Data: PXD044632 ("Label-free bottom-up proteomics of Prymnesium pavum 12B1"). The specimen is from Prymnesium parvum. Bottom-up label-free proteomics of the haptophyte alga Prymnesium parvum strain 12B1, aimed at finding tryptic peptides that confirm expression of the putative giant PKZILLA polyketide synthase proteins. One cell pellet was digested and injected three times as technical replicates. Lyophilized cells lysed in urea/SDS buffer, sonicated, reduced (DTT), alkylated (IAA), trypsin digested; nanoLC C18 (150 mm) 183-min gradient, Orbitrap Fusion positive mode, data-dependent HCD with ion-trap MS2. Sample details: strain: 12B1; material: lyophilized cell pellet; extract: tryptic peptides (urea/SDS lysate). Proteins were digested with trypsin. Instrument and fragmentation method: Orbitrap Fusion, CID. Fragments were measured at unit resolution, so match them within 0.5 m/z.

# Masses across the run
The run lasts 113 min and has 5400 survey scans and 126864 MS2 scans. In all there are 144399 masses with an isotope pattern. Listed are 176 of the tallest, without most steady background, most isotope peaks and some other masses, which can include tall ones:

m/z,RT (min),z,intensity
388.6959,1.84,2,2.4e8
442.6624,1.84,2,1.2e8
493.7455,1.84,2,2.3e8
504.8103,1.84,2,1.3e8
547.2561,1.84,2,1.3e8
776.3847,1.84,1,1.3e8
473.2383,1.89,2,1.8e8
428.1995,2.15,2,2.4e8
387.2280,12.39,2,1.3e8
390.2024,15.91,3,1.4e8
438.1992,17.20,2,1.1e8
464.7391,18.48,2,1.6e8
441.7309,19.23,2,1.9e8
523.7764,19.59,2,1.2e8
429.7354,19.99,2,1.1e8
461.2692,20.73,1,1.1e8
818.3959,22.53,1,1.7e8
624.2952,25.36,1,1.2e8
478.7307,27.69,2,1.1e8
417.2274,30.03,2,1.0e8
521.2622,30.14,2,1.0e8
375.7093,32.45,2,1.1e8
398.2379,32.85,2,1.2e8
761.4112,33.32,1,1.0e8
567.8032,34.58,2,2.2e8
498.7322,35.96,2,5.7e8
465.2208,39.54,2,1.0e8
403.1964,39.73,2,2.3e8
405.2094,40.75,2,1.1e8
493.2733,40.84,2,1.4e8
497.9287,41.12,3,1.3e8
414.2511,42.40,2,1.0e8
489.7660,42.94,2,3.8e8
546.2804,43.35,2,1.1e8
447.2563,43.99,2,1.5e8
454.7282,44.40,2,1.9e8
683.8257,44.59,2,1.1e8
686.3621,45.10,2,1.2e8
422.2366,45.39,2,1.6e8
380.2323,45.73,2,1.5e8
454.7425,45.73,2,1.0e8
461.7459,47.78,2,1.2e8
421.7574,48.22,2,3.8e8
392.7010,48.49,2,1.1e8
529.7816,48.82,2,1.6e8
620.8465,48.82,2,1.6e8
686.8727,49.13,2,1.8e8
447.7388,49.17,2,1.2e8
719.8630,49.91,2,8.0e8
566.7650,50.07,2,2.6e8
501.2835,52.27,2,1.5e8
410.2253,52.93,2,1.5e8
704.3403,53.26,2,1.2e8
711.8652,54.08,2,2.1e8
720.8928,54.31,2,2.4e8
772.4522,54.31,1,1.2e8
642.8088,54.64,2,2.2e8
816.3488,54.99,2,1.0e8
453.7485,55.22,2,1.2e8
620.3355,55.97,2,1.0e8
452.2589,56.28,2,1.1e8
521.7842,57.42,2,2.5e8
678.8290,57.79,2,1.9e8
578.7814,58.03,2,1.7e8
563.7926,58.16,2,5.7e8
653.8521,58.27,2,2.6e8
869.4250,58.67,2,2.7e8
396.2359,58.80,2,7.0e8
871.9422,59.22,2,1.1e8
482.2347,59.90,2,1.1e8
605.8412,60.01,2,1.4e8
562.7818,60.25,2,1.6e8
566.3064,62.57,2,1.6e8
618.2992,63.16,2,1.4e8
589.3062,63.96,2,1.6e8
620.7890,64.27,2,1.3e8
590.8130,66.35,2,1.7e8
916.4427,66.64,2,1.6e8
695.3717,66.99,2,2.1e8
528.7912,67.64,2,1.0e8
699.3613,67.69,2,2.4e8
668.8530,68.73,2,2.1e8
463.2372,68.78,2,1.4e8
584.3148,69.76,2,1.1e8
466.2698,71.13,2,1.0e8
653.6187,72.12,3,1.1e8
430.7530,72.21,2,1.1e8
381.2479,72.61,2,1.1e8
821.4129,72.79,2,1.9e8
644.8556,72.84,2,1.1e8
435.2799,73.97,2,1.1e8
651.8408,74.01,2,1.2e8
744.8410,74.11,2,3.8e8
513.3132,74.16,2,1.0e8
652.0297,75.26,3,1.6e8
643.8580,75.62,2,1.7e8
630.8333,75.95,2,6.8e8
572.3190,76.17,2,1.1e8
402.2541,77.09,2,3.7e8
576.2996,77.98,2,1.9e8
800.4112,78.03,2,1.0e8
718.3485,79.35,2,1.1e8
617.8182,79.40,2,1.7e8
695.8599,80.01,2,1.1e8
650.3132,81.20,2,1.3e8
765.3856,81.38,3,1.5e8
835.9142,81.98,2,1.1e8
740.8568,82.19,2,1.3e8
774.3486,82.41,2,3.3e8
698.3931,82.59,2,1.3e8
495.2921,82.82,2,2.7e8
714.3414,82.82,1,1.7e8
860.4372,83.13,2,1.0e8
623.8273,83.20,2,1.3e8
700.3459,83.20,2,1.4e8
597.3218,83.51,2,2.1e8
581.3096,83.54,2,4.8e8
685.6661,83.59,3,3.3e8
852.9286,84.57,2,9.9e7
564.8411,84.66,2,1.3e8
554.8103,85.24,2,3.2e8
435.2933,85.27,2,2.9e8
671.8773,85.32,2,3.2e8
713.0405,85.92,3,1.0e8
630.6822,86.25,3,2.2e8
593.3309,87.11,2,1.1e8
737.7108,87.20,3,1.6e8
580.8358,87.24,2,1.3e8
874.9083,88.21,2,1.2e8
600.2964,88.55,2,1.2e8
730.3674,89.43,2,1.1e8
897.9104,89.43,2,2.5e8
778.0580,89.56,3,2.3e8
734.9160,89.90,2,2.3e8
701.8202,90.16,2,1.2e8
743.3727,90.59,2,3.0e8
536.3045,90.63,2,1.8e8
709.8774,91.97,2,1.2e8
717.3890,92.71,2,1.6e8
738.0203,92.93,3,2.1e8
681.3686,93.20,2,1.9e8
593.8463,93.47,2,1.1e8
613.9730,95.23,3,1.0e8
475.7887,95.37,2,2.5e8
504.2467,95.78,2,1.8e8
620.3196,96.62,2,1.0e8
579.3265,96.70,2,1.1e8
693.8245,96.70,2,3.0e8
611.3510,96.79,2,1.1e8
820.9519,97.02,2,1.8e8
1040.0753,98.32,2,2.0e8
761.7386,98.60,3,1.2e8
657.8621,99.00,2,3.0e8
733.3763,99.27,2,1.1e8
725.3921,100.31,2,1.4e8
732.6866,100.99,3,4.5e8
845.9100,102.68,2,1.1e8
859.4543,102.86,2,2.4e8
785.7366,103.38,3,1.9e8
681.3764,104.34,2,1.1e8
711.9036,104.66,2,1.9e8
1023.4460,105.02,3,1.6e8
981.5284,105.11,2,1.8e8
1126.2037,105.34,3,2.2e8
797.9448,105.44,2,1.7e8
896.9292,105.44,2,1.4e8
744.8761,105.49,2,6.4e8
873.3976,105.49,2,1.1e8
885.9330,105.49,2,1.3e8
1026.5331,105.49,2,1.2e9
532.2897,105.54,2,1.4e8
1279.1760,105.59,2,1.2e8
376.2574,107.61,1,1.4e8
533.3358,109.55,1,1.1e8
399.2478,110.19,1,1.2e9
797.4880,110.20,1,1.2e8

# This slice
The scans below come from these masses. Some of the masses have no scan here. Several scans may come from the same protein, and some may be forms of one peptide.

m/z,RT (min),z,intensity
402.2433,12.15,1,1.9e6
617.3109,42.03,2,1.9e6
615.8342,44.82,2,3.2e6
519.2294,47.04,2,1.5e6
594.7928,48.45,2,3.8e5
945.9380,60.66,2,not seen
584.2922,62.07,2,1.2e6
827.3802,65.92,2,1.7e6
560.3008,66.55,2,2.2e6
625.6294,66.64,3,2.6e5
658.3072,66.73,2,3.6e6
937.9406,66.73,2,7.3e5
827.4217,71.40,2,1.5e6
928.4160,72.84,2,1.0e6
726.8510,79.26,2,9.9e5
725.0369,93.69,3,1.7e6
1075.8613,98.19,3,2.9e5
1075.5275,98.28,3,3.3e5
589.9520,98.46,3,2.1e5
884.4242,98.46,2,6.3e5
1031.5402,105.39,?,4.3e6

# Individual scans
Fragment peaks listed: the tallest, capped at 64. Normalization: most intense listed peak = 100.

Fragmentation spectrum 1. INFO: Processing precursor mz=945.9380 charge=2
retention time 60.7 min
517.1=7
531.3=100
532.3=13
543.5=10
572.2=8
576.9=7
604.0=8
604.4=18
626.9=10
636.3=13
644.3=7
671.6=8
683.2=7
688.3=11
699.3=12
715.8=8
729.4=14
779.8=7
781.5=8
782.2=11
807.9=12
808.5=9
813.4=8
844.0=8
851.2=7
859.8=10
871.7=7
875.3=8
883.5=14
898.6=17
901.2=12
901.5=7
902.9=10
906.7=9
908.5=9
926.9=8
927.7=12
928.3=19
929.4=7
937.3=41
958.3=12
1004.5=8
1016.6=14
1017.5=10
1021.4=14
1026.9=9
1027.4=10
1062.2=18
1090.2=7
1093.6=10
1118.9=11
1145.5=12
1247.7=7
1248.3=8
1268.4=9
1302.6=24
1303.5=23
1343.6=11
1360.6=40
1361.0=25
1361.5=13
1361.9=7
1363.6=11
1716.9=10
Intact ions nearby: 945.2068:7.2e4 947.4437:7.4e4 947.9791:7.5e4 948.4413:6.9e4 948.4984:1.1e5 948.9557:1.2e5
Assigned peaks: 531.3 [y5] | 644.3 [y6 +I] | 901.5 [y9 +ASV] | 1016.6 [y10 +D] | 875.3 [b7] | 1247.7 [b11] | 1360.6 [b12 +I] | 1716.9 [b16] | 813.4 [y8-NH3] | 883.5 [y9-H2O] | 729.4 [b6-H2O] | 1343.6 [b12-NH3] | 937.3 [precursor-H2O++] | 532.3 [y5 iso1] | 1017.5 [y10 iso1]
Leading candidate: SM[+15.9949]QQQQQDASVIPAGMR (90%)

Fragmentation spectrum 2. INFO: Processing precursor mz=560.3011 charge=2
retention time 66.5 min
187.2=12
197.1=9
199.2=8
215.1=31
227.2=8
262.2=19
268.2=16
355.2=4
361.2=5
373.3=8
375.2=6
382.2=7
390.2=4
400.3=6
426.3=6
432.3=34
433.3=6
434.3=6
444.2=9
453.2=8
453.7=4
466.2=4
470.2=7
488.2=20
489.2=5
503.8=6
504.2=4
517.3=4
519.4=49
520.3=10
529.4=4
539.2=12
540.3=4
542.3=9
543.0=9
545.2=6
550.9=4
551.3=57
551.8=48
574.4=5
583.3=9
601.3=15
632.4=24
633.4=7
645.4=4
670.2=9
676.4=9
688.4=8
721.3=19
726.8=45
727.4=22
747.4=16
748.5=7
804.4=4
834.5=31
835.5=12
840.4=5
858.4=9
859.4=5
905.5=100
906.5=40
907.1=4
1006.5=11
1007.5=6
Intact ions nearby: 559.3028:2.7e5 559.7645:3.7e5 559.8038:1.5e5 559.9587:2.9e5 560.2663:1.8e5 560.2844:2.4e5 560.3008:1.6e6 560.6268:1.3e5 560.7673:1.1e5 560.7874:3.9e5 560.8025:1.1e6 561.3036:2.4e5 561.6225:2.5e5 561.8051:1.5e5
Assigned peaks: 262.2 [y2 +SR] | 375.2 [y3 +L] | 432.3 [y4 +G] | 519.4 [y5 +S] | 632.4 [y6 +L] | 747.4 [y7 +D] | 834.5 [y8 +S] | 905.5 [y9 +A] | 453.2 [y9++] | 1006.5 [y10 +T] | 503.8 [y10++] | 215.1 [b2 +IT] | 373.3 [b4 +AS] | 488.2 [b5 +D] | 601.3 [b6 +L] | 688.4 [b7 +S] | 858.4 [b9 +GL] | 444.2 [y9-H2O++] | 197.1 [b2-H2O] | 268.2 [b3-H2O] | 355.2 [b4-H2O] | 470.2 [b5-H2O] | 583.3 [b6-H2O] | 670.2 [b7-H2O] | 727.4 [b8-H2O] | 840.4 [b9-H2O] | 187.2 [a2] | 551.3 [precursor-H2O++] | 433.3 [y4 iso1] | 489.2 [b5 iso1] | 520.3 [y5 iso1] | 633.4 [y6 iso1] | 748.5 [y7 iso1] | 835.5 [y8 iso1] | 859.4 [b9 iso1] | 906.5 [y9 iso1] | 1007.5 [y10 iso1]
Leading candidate: ITASDLSGLSR (99%)

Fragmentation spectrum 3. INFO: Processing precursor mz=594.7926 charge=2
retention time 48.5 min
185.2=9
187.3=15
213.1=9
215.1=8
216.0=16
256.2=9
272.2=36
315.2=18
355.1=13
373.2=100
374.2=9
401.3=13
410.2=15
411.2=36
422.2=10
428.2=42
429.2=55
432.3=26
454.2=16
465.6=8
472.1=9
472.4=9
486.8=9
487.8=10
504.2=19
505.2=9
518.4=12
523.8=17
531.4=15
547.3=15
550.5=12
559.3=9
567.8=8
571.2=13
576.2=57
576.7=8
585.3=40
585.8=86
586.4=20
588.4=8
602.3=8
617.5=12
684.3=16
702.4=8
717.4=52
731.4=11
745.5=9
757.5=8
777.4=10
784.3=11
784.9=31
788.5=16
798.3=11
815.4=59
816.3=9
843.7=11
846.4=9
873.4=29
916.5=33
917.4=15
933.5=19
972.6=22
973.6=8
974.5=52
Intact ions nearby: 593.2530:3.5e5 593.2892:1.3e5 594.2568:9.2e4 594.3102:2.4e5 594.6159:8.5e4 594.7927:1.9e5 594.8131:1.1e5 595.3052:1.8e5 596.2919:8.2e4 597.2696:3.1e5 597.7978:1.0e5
Assigned peaks: 432.3 [y4] | 531.4 [y5 +V] | 602.3 [y6 +A] | 731.4 [y7 +E] | 846.4 [y8 +D] | 933.5 [y9 +S] | 523.8 [y10++ +L] | 256.2 [b3 +AAL] | 757.5 [b8] | 315.2 [a4] | 559.3 [y11++ or a6] | 585.8 [precursor-H2O++]
Leading candidate: AALSDEAVDAAR (98%)

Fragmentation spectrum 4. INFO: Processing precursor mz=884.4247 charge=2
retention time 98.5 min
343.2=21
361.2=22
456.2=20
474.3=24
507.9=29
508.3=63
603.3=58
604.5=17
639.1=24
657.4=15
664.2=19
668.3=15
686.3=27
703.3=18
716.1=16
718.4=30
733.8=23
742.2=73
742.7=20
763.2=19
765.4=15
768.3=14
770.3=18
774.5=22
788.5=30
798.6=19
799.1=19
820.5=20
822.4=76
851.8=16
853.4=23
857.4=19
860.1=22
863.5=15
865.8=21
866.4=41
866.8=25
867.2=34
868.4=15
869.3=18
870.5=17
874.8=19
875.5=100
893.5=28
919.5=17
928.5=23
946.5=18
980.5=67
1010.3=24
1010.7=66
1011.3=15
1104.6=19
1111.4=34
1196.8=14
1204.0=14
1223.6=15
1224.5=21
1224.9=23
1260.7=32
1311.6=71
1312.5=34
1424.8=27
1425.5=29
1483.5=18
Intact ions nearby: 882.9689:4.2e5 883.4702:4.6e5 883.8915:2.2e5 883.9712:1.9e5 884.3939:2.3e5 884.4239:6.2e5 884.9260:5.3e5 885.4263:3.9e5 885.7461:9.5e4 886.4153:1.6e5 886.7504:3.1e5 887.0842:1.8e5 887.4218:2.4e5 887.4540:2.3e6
Assigned peaks: 508.3 [y4] | 765.4 [y7 +TGV] | 822.4 [y8 +G] | 893.5 [y9 +A] | 980.5 [y10 +S] | 1111.4 [y11 +M] | 1224.5 [y12 +L] | 733.8 [y14++ +LE] | 657.4 [b6] | 788.5 [b7 +M] | 946.5 [b9 +SA] | 1104.6 [b11 +GT] | 1260.7 [b13 +GV] | 857.4 [b8-H2O] | 928.5 [b9-H2O]
Leading candidate: ETALELMSAGTGVTMEK (99%)

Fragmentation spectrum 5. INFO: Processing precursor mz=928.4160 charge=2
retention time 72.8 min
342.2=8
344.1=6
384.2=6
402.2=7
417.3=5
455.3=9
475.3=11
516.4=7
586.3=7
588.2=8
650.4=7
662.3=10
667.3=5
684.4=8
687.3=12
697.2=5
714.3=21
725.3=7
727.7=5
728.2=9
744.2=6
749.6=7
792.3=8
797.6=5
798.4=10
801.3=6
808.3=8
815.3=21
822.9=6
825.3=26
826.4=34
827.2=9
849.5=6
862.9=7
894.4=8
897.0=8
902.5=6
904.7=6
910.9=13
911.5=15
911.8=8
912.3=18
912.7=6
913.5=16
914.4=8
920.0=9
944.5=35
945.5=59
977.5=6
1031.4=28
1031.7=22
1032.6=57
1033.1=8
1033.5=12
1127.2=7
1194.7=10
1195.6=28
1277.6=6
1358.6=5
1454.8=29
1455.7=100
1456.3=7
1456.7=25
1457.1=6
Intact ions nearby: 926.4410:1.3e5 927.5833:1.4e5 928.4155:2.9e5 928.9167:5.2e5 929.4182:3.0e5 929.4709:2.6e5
Assigned peaks: 417.3 [y3 +IER] | 944.5 [y8] | 1031.4 [y9 +S] | 1194.7 [y10 +Y] | 1454.8 [y12 +PY] | 402.2 [b4] | 662.3 [b6 +PY] | 825.3 [b7 +Y] | 912.3 [b8 +S] | 384.2 [b4-H2O] | 808.3 [b7-NH3] | 894.4 [b8-H2O] | 728.2 [y12++ or y6-H2O]
Leading candidate: GSEQPYYSPTDDVIER (90%)

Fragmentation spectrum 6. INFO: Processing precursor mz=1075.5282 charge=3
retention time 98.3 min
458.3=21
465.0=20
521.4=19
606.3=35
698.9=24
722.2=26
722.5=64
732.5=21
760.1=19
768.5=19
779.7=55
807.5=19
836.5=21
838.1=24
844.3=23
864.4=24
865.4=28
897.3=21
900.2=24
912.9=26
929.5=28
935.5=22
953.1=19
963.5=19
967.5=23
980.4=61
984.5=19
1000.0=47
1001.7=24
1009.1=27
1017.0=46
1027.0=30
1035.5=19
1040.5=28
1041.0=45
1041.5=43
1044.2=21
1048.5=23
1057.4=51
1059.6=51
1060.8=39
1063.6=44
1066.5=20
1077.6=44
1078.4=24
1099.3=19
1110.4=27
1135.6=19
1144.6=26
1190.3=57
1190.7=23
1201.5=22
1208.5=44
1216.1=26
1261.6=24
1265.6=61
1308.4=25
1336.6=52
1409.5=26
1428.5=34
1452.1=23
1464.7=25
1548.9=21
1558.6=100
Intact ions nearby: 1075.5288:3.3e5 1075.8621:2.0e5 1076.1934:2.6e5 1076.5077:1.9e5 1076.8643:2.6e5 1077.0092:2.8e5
Assigned peaks: 606.3 [y6] | 980.4 [y10] | 1077.6 [y11 +P] | 1208.5 [y12 +M] | 1265.6 [y13 +G] | 1336.6 [y14 +A] | 1464.7 [y15 +Q] | 768.5 [y16++ +A] | 953.1 [y19++ +QQL] | 1017.0 [y20++ +Q] | 1066.5 [y21++ +V] | 1009.1 [b19++] | 1000.0 [b19-H2O++] | 836.5 [b15-H2O++ or b8]
Leading candidate: ITAPPEQVEQVQQQLAQAGMPASSESTATAR (90%)

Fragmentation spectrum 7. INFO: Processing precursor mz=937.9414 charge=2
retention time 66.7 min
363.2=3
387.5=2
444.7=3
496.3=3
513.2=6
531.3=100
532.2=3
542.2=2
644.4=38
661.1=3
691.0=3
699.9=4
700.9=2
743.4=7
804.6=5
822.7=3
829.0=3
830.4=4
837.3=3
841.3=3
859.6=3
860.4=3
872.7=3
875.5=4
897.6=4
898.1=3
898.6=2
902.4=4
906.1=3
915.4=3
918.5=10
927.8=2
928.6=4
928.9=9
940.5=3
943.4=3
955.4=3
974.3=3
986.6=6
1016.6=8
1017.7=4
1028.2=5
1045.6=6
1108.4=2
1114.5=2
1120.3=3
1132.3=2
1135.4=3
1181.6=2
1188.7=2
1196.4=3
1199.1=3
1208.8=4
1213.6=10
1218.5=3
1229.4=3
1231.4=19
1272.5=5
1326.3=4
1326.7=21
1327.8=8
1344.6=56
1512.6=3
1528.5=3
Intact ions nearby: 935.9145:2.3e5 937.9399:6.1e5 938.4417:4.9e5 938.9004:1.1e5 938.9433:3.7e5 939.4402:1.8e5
Compared with scan 1, the neutral mass is about 15.99 Da lighter. Recurring here: that scan's y5, y6 and y10. Moved by the same mass: scan 1's b7 to 859.6, b11 to 1231.4, b12 to 1344.6.
Assigned peaks: 363.2 [y3 +GMR] | 531.3 [y5 +PA] | 644.4 [y6 +I] | 743.4 [y7 +V] | 830.4 [y8 +S] | 1016.6 [y10 +DA] | 1272.5 [y12 +QQ] | 829.0 [y15++ +QQQ] | 859.6 [b7] | 974.3 [b8 +D] | 1045.6 [b9 +A] | 1231.4 [b11 +SV] | 1344.6 [b12 +I] | 1512.6 [b14 +PA] | 513.2 [y5-H2O] | 841.3 [b7-H2O] | 1114.5 [b10-H2O] | 1213.6 [b11-H2O] | 1326.7 [b12-H2O] | 928.9 [precursor-H2O++] | 532.2 [y5 iso1] | 1017.7 [y10 iso1] | 1327.8 [b12-H2O iso1]
Leading candidate: SMQQQQQDASVIPAGMR (99%)

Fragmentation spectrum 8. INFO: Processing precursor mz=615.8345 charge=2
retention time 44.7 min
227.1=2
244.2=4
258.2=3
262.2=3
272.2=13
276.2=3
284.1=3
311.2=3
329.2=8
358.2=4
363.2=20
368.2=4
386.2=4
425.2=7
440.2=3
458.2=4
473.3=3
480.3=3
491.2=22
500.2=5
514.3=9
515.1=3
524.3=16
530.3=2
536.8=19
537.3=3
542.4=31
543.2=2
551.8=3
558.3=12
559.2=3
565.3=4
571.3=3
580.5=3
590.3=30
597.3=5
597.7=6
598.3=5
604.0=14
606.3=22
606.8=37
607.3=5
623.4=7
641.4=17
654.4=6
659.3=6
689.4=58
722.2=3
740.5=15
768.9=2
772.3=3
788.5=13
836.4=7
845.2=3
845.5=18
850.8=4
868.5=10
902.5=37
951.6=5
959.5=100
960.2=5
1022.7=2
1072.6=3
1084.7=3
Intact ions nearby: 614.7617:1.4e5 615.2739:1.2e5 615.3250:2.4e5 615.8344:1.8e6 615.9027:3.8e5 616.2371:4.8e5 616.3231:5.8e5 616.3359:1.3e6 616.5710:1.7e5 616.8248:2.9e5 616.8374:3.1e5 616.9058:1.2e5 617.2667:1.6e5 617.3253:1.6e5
Assigned peaks: 276.2 [y2 +EK] | 363.2 [y3 +S] | 491.2 [y4 +Q] | 590.3 [y5 +V] | 689.4 [y6 +V] | 788.5 [y7 +V] | 845.5 [y8 +G] | 902.5 [y9 +G] | 959.5 [y10 +G] | 480.3 [y10++] | 1072.6 [y11 +I] | 536.8 [y11++] | 272.2 [b3 +TGI] | 329.2 [b4 +G] | 386.2 [b5 +G] | 542.4 [b7 +GV] | 641.4 [b8 +V] | 740.5 [b9 +V] | 868.5 [b10 +Q] | 1084.7 [b12 +SE] | 258.2 [y2-H2O] | 473.3 [y4-H2O] | 311.2 [b4-H2O] | 368.2 [b5-H2O] | 425.2 [b6-H2O] | 524.3 [b7-H2O] | 623.4 [b8-H2O] | 244.2 [a3] | 358.2 [a5] | 514.3 [a7] | 606.8 [precursor-H2O++] | 543.2 [b7 iso1]
Leading candidate: TGIGGGVVVQSEK (99%)

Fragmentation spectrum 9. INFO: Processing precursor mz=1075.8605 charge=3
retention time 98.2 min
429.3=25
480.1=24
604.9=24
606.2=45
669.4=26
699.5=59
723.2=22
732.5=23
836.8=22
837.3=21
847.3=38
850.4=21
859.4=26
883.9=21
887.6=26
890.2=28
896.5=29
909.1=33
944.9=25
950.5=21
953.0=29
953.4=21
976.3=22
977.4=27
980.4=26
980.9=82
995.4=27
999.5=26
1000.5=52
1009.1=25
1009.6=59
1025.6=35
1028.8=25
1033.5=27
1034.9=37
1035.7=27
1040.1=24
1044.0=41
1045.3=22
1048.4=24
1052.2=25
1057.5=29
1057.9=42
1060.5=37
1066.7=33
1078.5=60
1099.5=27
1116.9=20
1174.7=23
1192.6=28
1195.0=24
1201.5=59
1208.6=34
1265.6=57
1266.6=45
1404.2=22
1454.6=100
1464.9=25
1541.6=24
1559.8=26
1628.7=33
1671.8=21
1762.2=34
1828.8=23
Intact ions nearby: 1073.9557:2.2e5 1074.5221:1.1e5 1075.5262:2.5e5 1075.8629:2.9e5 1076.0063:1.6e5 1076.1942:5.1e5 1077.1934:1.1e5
Assigned peaks: 606.2 [y6] | 980.4 [y10] | 1208.6 [y12 +MP] | 604.9 [y12++] | 1265.6 [y13 +G] | 1464.9 [y15 +QA] | 953.0 [y19++] | 1066.7 [y21++ +VQ] | 1195.0 [y23++ +EQ] | 480.1 [b5] | 1192.6 [b11] | 944.9 [b17++] | 980.9 [b18++ +A] | 1009.1 [b19++ +G] | 1404.2 [b27++] | 1174.7 [b11-H2O] | 1559.8 [b14-NH3] | 1671.8 [b15-H2O] | 1266.6 [y13 iso1]
Leading candidate: ITAPPEQVEQVQQQLAQAGMPASSESTATAR at M+1 (90%)

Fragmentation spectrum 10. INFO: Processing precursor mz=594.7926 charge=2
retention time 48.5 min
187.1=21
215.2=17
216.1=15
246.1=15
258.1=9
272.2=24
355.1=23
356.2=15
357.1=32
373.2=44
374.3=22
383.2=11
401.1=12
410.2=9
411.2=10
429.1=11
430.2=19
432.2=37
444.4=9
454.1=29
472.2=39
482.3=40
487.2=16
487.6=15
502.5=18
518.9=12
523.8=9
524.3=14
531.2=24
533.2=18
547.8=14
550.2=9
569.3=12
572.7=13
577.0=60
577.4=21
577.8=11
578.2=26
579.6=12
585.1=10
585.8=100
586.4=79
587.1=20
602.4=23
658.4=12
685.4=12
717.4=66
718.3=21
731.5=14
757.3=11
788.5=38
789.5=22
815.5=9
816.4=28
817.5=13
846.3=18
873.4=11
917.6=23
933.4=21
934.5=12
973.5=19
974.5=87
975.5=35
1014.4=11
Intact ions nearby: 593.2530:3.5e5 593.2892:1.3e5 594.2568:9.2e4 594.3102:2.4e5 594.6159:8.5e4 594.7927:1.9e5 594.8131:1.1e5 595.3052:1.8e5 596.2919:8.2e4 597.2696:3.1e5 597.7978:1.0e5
The same precursor as scan 3 and at about the same time. Recurring here: scan 3's b8, y4, y5, y6, y7, y8, y9 and y10++.
Assigned peaks: 246.1 [y2 +AR] | 432.2 [y4 +DA] | 531.2 [y5 +V] | 602.4 [y6 +A] | 731.5 [y7 +E] | 846.3 [y8 +D] | 933.4 [y9 +S] | 523.8 [y10++ +L] | 587.1 [b6] | 658.4 [b7 +A] | 757.3 [b8 +V] | 1014.4 [b11 +DAA] | 430.2 [a5] | 585.8 [precursor-H2O++] | 934.5 [y9 iso1]
Leading candidate: AALSDEAVDAAR (99%)

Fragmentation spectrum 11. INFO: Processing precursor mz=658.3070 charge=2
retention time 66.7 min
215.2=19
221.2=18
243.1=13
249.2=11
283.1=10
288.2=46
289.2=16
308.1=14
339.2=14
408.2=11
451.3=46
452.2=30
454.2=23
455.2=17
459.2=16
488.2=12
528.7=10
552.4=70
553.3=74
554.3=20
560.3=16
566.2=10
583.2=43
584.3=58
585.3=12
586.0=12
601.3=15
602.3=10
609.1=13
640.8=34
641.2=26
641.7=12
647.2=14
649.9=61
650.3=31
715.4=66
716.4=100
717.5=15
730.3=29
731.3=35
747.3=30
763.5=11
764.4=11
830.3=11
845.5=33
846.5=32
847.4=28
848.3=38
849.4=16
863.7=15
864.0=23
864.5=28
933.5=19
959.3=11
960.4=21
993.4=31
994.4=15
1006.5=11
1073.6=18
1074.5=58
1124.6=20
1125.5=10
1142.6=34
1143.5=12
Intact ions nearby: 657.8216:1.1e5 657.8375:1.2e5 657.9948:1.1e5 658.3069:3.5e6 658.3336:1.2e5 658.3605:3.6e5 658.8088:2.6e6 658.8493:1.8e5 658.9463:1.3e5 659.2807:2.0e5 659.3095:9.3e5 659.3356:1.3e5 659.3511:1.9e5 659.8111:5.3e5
Assigned peaks: 288.2 [y2 +IR] | 451.3 [y3 +Y] | 552.4 [y4 +T] | 715.4 [y5 +Y] | 959.3 [y7 +DE] | 1073.6 [y8 +N] | 243.1 [b2 +EI] | 601.3 [b5 +NDE] | 764.4 [b6 +Y] | 339.2 [b3-H2O] | 454.2 [b4-H2O] | 583.2 [b5-H2O] | 747.3 [b6-NH3] | 1124.6 [b9-NH3] | 215.2 [a2] | 1125.5 [b9-NH3 iso1]
Leading candidate: EINDEYTYIR (99%)

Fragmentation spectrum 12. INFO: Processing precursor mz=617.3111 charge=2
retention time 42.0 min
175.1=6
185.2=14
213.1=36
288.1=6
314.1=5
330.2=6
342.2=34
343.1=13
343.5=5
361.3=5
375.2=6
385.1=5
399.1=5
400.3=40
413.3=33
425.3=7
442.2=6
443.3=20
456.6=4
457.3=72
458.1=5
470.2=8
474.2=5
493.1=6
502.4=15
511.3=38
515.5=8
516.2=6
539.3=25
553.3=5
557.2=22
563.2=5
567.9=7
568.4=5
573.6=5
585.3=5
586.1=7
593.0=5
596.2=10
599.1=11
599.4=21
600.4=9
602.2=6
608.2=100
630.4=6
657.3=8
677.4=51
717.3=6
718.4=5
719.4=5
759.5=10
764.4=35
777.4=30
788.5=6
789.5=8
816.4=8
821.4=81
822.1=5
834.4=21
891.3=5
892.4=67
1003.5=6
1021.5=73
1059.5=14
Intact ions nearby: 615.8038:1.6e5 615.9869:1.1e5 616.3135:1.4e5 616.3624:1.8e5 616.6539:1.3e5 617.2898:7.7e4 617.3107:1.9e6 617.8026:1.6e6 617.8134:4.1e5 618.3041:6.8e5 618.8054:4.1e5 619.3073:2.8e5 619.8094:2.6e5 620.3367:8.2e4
Assigned peaks: 175.1 [y1 +R] | 400.3 [y4 +GPA] | 457.3 [y5 +G] | 677.4 [y7 +GY] | 764.4 [y8 +S] | 821.4 [y9 +G] | 892.4 [y10 +A] | 1021.5 [y11 +E] | 511.3 [y11++] | 567.9 [y12++ +L] | 213.1 [b2 +VL] | 342.2 [b3 +E] | 413.3 [b4 +A] | 470.2 [b5 +G] | 557.2 [b6 +S] | 777.4 [b8 +GY] | 834.4 [b9 +G] | 891.3 [b10 +G] | 1059.5 [b12 +PA] | 1003.5 [y11-H2O] | 502.4 [y11-H2O++] | 539.3 [b6-H2O] | 596.2 [b7-H2O] | 816.4 [b9-H2O] | 185.2 [a2] | 314.1 [a3] | 608.2 [precursor-H2O++]
Leading candidate: VLEAGSGYGGPAR (99%)

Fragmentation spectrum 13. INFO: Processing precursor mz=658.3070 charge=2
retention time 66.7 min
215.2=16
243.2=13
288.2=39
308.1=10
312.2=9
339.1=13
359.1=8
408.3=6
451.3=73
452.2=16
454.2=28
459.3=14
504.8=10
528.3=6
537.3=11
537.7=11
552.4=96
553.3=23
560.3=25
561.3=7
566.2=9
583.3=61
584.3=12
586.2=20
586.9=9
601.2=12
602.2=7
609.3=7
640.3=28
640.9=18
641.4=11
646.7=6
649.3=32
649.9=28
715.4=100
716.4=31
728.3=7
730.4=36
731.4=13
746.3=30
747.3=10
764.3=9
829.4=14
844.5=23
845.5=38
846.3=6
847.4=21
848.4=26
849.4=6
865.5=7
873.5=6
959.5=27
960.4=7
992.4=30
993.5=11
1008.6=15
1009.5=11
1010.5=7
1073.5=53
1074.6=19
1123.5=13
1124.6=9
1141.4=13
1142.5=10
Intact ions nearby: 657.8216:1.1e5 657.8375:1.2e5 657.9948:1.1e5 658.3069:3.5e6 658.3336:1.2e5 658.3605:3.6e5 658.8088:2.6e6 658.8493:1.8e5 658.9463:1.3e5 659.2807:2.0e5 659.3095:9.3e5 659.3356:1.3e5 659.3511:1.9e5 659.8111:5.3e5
The same precursor as scan 11 and at about the same time. Shared peaks include that scan's b5, b6, y2, y3, y4, y5, y7 and y8.
Assigned peaks: 288.2 [y2 +IR] | 451.3 [y3 +Y] | 552.4 [y4 +T] | 715.4 [y5 +Y] | 844.5 [y6 +E] | 959.5 [y7 +D] | 1073.5 [y8 +N] | 537.3 [y8++] | 243.2 [b2 +EI] | 601.2 [b5 +NDE] | 764.3 [b6 +Y] | 865.5 [b7 +T] | 1141.4 [b9 +YI] | 528.3 [y8-H2O++] | 339.1 [b3-H2O] | 454.2 [b4-H2O] | 583.3 [b5-H2O] | 746.3 [b6-H2O] | 847.4 [b7-H2O] | 848.4 [b7-NH3] | 1123.5 [b9-H2O] | 215.2 [a2] | 649.3 [precursor-H2O++] | 452.2 [y3 iso1] | 553.3 [y4 iso1] | 716.4 [y5 iso1] | 849.4 [b7-NH3 iso1] | 960.4 [y7 iso1] | 1074.6 [y8 iso1] | 1142.5 [b9 iso1]
Leading candidate: EINDEYTYIR (99%)

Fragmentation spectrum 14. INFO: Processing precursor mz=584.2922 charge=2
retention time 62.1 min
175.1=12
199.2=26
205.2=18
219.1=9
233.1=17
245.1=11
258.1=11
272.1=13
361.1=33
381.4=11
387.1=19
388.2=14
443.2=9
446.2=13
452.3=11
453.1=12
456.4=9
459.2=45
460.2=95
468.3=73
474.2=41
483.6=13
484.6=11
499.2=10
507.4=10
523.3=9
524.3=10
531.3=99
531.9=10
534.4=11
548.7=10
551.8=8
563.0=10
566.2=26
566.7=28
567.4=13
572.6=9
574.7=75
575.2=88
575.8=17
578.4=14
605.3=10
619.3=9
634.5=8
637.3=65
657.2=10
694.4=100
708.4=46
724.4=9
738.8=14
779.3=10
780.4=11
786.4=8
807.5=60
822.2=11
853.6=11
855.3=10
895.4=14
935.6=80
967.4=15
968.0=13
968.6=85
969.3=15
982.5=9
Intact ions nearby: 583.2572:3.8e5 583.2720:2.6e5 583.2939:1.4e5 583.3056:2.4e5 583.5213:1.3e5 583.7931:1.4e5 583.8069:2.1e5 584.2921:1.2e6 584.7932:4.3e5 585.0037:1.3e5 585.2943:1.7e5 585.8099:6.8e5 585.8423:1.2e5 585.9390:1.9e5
Assigned peaks: 175.1 [y1 +R] | 460.2 [y4 +GVE] | 531.3 [y5 +A] | 694.4 [y6 +Y] | 807.5 [y7 +L] | 935.6 [y8 +Q] | 468.3 [y8++] | 233.1 [b2 +TM] | 361.1 [b3 +Q] | 474.2 [b4 +L] | 637.3 [b5 +Y] | 708.4 [b6 +A] | 443.2 [y4-NH3] | 619.3 [b5-H2O] | 205.2 [a2] | 446.2 [a4] | 575.2 [precursor-H2O++]
Leading candidate: TMQLYAGVER (99%)

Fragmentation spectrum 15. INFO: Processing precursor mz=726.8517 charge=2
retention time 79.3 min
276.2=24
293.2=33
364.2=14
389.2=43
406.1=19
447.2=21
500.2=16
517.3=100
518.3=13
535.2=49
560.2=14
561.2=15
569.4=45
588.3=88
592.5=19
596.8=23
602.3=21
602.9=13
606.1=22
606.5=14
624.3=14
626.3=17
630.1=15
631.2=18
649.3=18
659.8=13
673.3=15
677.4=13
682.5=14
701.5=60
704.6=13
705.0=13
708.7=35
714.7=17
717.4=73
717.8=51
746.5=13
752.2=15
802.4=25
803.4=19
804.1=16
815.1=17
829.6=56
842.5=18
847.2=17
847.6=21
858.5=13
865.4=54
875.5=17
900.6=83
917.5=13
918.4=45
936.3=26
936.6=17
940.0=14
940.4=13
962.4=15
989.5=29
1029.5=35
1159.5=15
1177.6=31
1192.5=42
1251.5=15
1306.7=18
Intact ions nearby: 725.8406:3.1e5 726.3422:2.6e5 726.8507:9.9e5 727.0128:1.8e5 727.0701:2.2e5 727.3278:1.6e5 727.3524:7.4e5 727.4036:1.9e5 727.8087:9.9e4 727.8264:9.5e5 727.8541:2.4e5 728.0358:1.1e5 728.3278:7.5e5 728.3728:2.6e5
Assigned peaks: 276.2 [y2 +EK] | 389.2 [y3 +I] | 517.3 [y4 +Q] | 588.3 [y5 +A] | 701.5 [y6 +L] | 829.6 [y7 +Q] | 900.6 [y8 +A] | 1029.5 [y9 +E] | 1192.5 [y10 +Y] | 596.8 [y10++] | 624.3 [b5] | 752.2 [b6 +Q] | 865.4 [b7 +L] | 936.3 [b8 +A] | 1177.6 [b10 +QI] | 1306.7 [b11 +E] | 406.1 [b3-H2O] | 535.2 [b4-H2O] | 918.4 [b8-H2O] | 1159.5 [b10-H2O] | 717.4 [precursor-H2O++] | 518.3 [y4 iso1]
Leading candidate: EMYEAQLAQIEK (99%)

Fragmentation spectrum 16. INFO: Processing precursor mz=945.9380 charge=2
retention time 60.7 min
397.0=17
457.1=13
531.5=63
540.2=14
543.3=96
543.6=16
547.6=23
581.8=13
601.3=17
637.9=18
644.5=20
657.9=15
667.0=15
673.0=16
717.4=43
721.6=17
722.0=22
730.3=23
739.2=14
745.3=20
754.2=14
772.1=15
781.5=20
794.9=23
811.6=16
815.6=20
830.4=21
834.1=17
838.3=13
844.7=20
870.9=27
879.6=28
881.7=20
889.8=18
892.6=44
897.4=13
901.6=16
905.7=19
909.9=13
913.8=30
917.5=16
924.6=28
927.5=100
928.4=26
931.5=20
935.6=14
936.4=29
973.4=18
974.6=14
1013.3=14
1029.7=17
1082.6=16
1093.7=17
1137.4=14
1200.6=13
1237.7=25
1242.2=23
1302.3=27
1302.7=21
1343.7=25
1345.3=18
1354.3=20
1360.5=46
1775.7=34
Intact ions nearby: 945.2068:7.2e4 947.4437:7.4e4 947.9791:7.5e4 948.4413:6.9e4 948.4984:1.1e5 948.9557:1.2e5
Same precursor as scan 1 and at about the same time. Recurring here: that scan's b12, y5, y6 and y9.
Assigned peaks: 531.5 [y5] | 644.5 [y6 +I] | 830.4 [y8 +SV] | 901.6 [y9 +A] | 1360.5 [b12] | 601.3 [b5-H2O] | 730.3 [b6-NH3] | 973.4 [b8-NH3] | 1343.7 [b12-NH3]
Leading candidate: SM[+15.9949]QQQQQDASVIPAGMR (90%)

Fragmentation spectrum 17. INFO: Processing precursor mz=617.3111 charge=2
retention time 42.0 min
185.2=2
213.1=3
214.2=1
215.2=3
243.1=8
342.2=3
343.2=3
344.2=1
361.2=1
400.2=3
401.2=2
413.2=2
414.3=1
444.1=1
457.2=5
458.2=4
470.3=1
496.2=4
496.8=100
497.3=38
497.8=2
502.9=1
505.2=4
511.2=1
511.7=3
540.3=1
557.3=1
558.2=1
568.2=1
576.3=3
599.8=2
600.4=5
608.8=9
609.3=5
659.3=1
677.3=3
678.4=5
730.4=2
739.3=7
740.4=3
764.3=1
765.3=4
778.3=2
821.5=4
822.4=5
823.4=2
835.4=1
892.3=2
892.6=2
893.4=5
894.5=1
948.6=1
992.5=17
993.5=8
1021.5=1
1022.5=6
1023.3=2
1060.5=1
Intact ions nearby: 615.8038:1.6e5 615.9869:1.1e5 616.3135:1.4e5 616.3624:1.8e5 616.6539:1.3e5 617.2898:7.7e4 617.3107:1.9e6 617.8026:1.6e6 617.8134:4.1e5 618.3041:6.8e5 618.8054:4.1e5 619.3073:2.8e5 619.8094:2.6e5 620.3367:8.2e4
Same precursor as scan 12 and at about the same time. Shared peaks include that scan's b2, b3, b4, y4, y5, y7 and y9.
Assigned peaks: 400.2 [y4] | 457.2 [y5 +G] | 677.3 [y7 +GY] | 821.5 [y9 +GS] | 213.1 [b2 +VL] | 342.2 [b3 +E] | 413.2 [b4 +A]
Leading candidate: VLEAGSGYGGPAR (90%)

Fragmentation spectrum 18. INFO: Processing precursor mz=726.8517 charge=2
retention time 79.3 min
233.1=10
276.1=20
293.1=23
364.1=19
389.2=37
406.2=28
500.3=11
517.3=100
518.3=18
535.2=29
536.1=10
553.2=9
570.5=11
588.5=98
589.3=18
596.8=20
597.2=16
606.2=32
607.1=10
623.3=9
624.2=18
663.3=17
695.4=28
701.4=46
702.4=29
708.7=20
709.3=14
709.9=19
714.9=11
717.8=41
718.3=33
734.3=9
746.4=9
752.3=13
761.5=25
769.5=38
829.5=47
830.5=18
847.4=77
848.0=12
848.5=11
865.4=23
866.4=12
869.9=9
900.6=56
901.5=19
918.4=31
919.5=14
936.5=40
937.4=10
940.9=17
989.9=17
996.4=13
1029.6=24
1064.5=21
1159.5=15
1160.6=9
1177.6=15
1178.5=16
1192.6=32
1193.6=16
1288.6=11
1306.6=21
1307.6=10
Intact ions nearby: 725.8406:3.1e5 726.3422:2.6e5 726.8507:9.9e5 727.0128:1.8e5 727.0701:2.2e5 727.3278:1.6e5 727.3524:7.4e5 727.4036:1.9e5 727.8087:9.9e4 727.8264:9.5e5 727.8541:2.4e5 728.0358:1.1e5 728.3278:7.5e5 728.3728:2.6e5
The same precursor as scan 15 and at about the same time. Recurring here: that scan's y3, y4, y5, y6, y7, y8, y9 and y10.
Assigned peaks: 276.1 [y2 +EK] | 389.2 [y3 +I] | 517.3 [y4 +Q] | 588.5 [y5 +A] | 701.4 [y6 +L] | 829.5 [y7 +Q] | 900.6 [y8 +A] | 1029.6 [y9 +E] | 1192.6 [y10 +Y] | 553.2 [b4] | 624.2 [b5 +A] | 752.3 [b6 +Q] | 865.4 [b7 +L] | 936.5 [b8 +A] | 1064.5 [b9 +Q] | 1177.6 [b10 +I] | 1306.6 [b11 +E] | 500.3 [y4-NH3] | 406.2 [b3-H2O] | 535.2 [b4-H2O] | 606.2 [b5-H2O] | 734.3 [b6-H2O] | 847.4 [b7-H2O] | 918.4 [b8-H2O] | 1159.5 [b10-H2O] | 1288.6 [b11-H2O] | 233.1 [a2] | 717.8 [precursor-H2O++] | 518.3 [y4 iso1] | 536.1 [b4-H2O iso1] | 589.3 [y5 iso1] | 607.1 [b5-H2O iso1] | 830.5 [y7 iso1] | 866.4 [b7 iso1] | 901.5 [y8 iso1] | 919.5 [b8-H2O iso1] | 937.4 [b8 iso1] | 1160.6 [b10-H2O iso1] | 1193.6 [y10 iso1] | 1307.6 [b11 iso1]
Leading candidate: EMYEAQLAQIEK (99%)

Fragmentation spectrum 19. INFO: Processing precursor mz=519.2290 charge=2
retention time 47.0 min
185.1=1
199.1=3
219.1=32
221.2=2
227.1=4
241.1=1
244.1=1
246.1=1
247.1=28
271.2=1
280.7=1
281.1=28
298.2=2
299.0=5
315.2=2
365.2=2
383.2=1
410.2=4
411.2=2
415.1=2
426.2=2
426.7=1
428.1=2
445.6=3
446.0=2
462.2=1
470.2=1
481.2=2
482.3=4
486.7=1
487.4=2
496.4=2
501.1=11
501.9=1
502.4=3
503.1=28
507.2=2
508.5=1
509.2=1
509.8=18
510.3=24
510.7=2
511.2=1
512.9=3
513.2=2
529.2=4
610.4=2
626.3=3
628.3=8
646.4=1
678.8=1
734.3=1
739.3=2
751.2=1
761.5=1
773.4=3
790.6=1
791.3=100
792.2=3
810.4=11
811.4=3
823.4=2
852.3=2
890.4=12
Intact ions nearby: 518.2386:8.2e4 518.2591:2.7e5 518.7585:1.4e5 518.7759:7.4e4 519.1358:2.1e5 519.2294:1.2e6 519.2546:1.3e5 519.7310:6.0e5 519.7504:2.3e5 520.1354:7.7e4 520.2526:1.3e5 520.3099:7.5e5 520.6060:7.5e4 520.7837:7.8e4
Assigned peaks: 529.2 [y4] | 791.3 [y6 +YV] | 247.1 [b2 +FV] | 410.2 [b3 +Y] | 610.4 [y5-H2O] | 773.4 [y6-H2O] | 219.1 [a2] | 481.2 [a4] | 890.4 [y7 or b7] | 510.3 [precursor-H2O++] | 792.2 [y6 iso1]
Leading candidate: FVYVHDEE (99%)

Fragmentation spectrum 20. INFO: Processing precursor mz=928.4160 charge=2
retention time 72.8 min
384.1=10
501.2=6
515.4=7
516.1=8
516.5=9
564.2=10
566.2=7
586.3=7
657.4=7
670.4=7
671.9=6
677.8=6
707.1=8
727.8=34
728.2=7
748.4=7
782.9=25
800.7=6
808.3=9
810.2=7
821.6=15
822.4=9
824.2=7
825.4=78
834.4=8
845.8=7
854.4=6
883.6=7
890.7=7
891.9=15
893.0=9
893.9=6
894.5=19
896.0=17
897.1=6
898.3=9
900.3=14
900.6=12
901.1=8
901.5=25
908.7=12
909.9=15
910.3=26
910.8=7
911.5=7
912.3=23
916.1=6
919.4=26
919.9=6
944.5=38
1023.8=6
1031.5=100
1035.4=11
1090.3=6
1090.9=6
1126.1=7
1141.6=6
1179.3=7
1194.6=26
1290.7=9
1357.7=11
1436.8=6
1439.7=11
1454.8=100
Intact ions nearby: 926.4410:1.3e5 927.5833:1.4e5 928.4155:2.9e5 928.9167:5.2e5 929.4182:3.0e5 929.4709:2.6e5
The same precursor as scan 5 and at about the same time. Recurring here: scan 5's b7, b8, y8, y9, y10 and y12.
Assigned peaks: 944.5 [y8] | 1031.5 [y9 +S] | 1194.6 [y10 +Y] | 1357.7 [y11 +Y] | 1454.8 [y12 +P] | 727.8 [y12++] | 825.4 [b7] | 912.3 [b8 +S] | 1439.7 [b13] | 1436.8 [y12-H2O] | 384.1 [b4-H2O] | 808.3 [b7-NH3] | 894.5 [b8-H2O] | 516.5 [y4 or y9++] | 919.4 [precursor-H2O++]
Leading candidate: GSEQPYYSPTDDVIER (99%)

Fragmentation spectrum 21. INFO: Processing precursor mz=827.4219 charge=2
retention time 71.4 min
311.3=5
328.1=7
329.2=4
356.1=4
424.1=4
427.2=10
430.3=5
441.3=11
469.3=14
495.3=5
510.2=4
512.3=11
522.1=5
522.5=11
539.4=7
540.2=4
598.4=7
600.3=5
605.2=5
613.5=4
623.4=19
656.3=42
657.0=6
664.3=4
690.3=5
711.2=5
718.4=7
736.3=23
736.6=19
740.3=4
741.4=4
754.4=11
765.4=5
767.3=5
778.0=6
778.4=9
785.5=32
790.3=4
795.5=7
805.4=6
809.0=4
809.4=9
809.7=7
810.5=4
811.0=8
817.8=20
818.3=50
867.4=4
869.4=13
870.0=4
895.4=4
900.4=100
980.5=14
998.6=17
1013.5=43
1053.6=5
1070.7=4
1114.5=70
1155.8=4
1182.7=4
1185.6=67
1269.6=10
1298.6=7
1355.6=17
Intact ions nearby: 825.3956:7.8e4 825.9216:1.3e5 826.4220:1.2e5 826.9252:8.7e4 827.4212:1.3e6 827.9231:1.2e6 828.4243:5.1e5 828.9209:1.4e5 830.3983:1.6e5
Assigned peaks: 329.2 [y3 +GPR] | 430.3 [y4 +T] | 656.3 [y6 +PE] | 785.5 [y7 +E] | 900.4 [y8 +D] | 1013.5 [y9 +I] | 1114.5 [y10 +T] | 1185.6 [y11 +A] | 1298.6 [y12 +L] | 1355.6 [y13 +G] | 356.1 [b5] | 469.3 [b6 +L] | 754.4 [b9 +ATI] | 869.4 [b10 +D] | 998.6 [b11 +E] | 311.3 [y3-H2O] | 623.4 [b8-H2O] | 736.3 [b9-H2O] | 980.5 [b11-H2O] | 328.1 [a5] | 441.3 [a6] | 512.3 [a7] | 818.3 [precursor-H2O++]
Leading candidate: IGGAGLATIDEPETGPR (99%)

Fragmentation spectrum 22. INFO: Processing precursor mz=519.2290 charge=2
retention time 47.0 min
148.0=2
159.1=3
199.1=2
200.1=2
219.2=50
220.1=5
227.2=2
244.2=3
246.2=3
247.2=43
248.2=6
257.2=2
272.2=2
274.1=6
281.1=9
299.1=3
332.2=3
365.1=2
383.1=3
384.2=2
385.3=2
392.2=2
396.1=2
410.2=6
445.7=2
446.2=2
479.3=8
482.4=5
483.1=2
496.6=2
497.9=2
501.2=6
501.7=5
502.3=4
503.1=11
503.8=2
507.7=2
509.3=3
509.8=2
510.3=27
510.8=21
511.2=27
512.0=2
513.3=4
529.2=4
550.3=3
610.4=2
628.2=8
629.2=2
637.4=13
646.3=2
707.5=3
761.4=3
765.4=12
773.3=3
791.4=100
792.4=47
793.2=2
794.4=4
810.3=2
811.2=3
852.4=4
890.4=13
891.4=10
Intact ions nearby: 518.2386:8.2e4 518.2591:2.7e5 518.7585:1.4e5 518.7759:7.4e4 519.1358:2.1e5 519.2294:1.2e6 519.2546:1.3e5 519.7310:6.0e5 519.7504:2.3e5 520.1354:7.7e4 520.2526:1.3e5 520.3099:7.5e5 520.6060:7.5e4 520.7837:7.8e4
Same precursor as scan 19 and at about the same time. Shared peaks include that scan's b2, b3, y4 and y6.
Assigned peaks: 148.0 [y1 +E] | 529.2 [y4 +HDE] | 791.4 [y6 +YV] | 247.2 [b2 +FV] | 410.2 [b3 +Y] | 509.3 [b4 +V] | 646.3 [b5 +H] | 761.4 [b6 +D] | 773.3 [y6-H2O] | 219.2 [a2] | 890.4 [y7 or b7] | 510.3 [precursor-H2O++] | 792.4 [y6 iso1]
Leading candidate: FVYVHDEE (99%)

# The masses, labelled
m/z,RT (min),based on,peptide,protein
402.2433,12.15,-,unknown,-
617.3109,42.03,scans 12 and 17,VLEAGSGYGGPAR,phosphoethanolamine N-methyltransferase (A0AB34IHN0)
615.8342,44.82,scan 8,TGIGGGVVVQSEK,Enkurin domain-containing protein (A0AB34J0T0)
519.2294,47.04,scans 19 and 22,FVYVHDEE,Enkurin domain-containing protein (A0AB34J0T0)
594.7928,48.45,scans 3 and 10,AALSDEAVDAAR,Myosin motor domain-containing protein (A0AB34INK7)
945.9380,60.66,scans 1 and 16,SM[+15.9949]QQQQQDASVIPAGMR,Enkurin domain-containing protein (A0AB34J0T0)
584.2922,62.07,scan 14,TMQLYAGVER,phosphoethanolamine N-methyltransferase (A0AB34IHN0)
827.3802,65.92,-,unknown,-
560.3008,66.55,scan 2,ITASDLSGLSR,ATP-dependent Clp protease proteolytic subunit (A0AB34JR81)
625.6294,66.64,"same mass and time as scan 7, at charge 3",SMQQQQQDASVIPAGMR,Enkurin domain-containing protein (A0AB34J0T0)
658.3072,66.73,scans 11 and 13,EINDEYTYIR,Enkurin domain-containing protein (A0AB34J0T0)
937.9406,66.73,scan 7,SMQQQQQDASVIPAGMR,Enkurin domain-containing protein (A0AB34J0T0)
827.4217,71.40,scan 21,IGGAGLATIDEPETGPR,TLDc domain-containing protein (A0AB34II52)
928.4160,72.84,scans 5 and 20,GSEQPYYSPTDDVIER,TLDc domain-containing protein (A0AB34II52)
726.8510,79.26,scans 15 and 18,EMYEAQLAQIEK,Enkurin domain-containing protein (A0AB34J0T0)
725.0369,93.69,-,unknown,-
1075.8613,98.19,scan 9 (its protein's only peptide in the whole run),ITAPPEQVEQVQQQLAQAGMPASSESTATAR at M+1,C3H1-type domain-containing protein (A0AB34K7N6) (rests on one peptide)
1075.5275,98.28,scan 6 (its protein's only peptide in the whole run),ITAPPEQVEQVQQQLAQAGMPASSESTATAR,C3H1-type domain-containing protein (A0AB34K7N6) (rests on one peptide)
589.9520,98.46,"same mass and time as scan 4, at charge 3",ETALELMSAGTGVTMEK,ATP-dependent Clp protease proteolytic subunit (A0AB34JR81)
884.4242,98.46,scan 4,ETALELMSAGTGVTMEK,ATP-dependent Clp protease proteolytic subunit (A0AB34JR81)
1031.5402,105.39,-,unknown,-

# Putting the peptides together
- Scans 1, 7, 8, 11, 13, 15, 16, 18, 19 and 22: 5 peptides of Enkurin domain-containing protein (AB1Y20_005876, A0AB34J0T0). These scans cover residues 119-131, 212-238, 284-295 and 304-311 of its 311 residues.
- Scans 2 and 4: 2 peptides of ATP-dependent Clp protease proteolytic subunit (AB1Y20_018959, A0AB34JR81). These scans cover residues 200-216 and 253-263 of its 266 residues.
- Scans 5, 20 and 21: 2 peptides of TLDc domain-containing protein (AB1Y20_011756, A0AB34II52). These scans cover residues 51-66 and 205-221 of its 296 residues.
- Scans 12, 14 and 17: 2 peptides of phosphoethanolamine N-methyltransferase (AB1Y20_013887, A0AB34IHN0). These scans cover residues 15-24 and 71-83 of its 288 residues.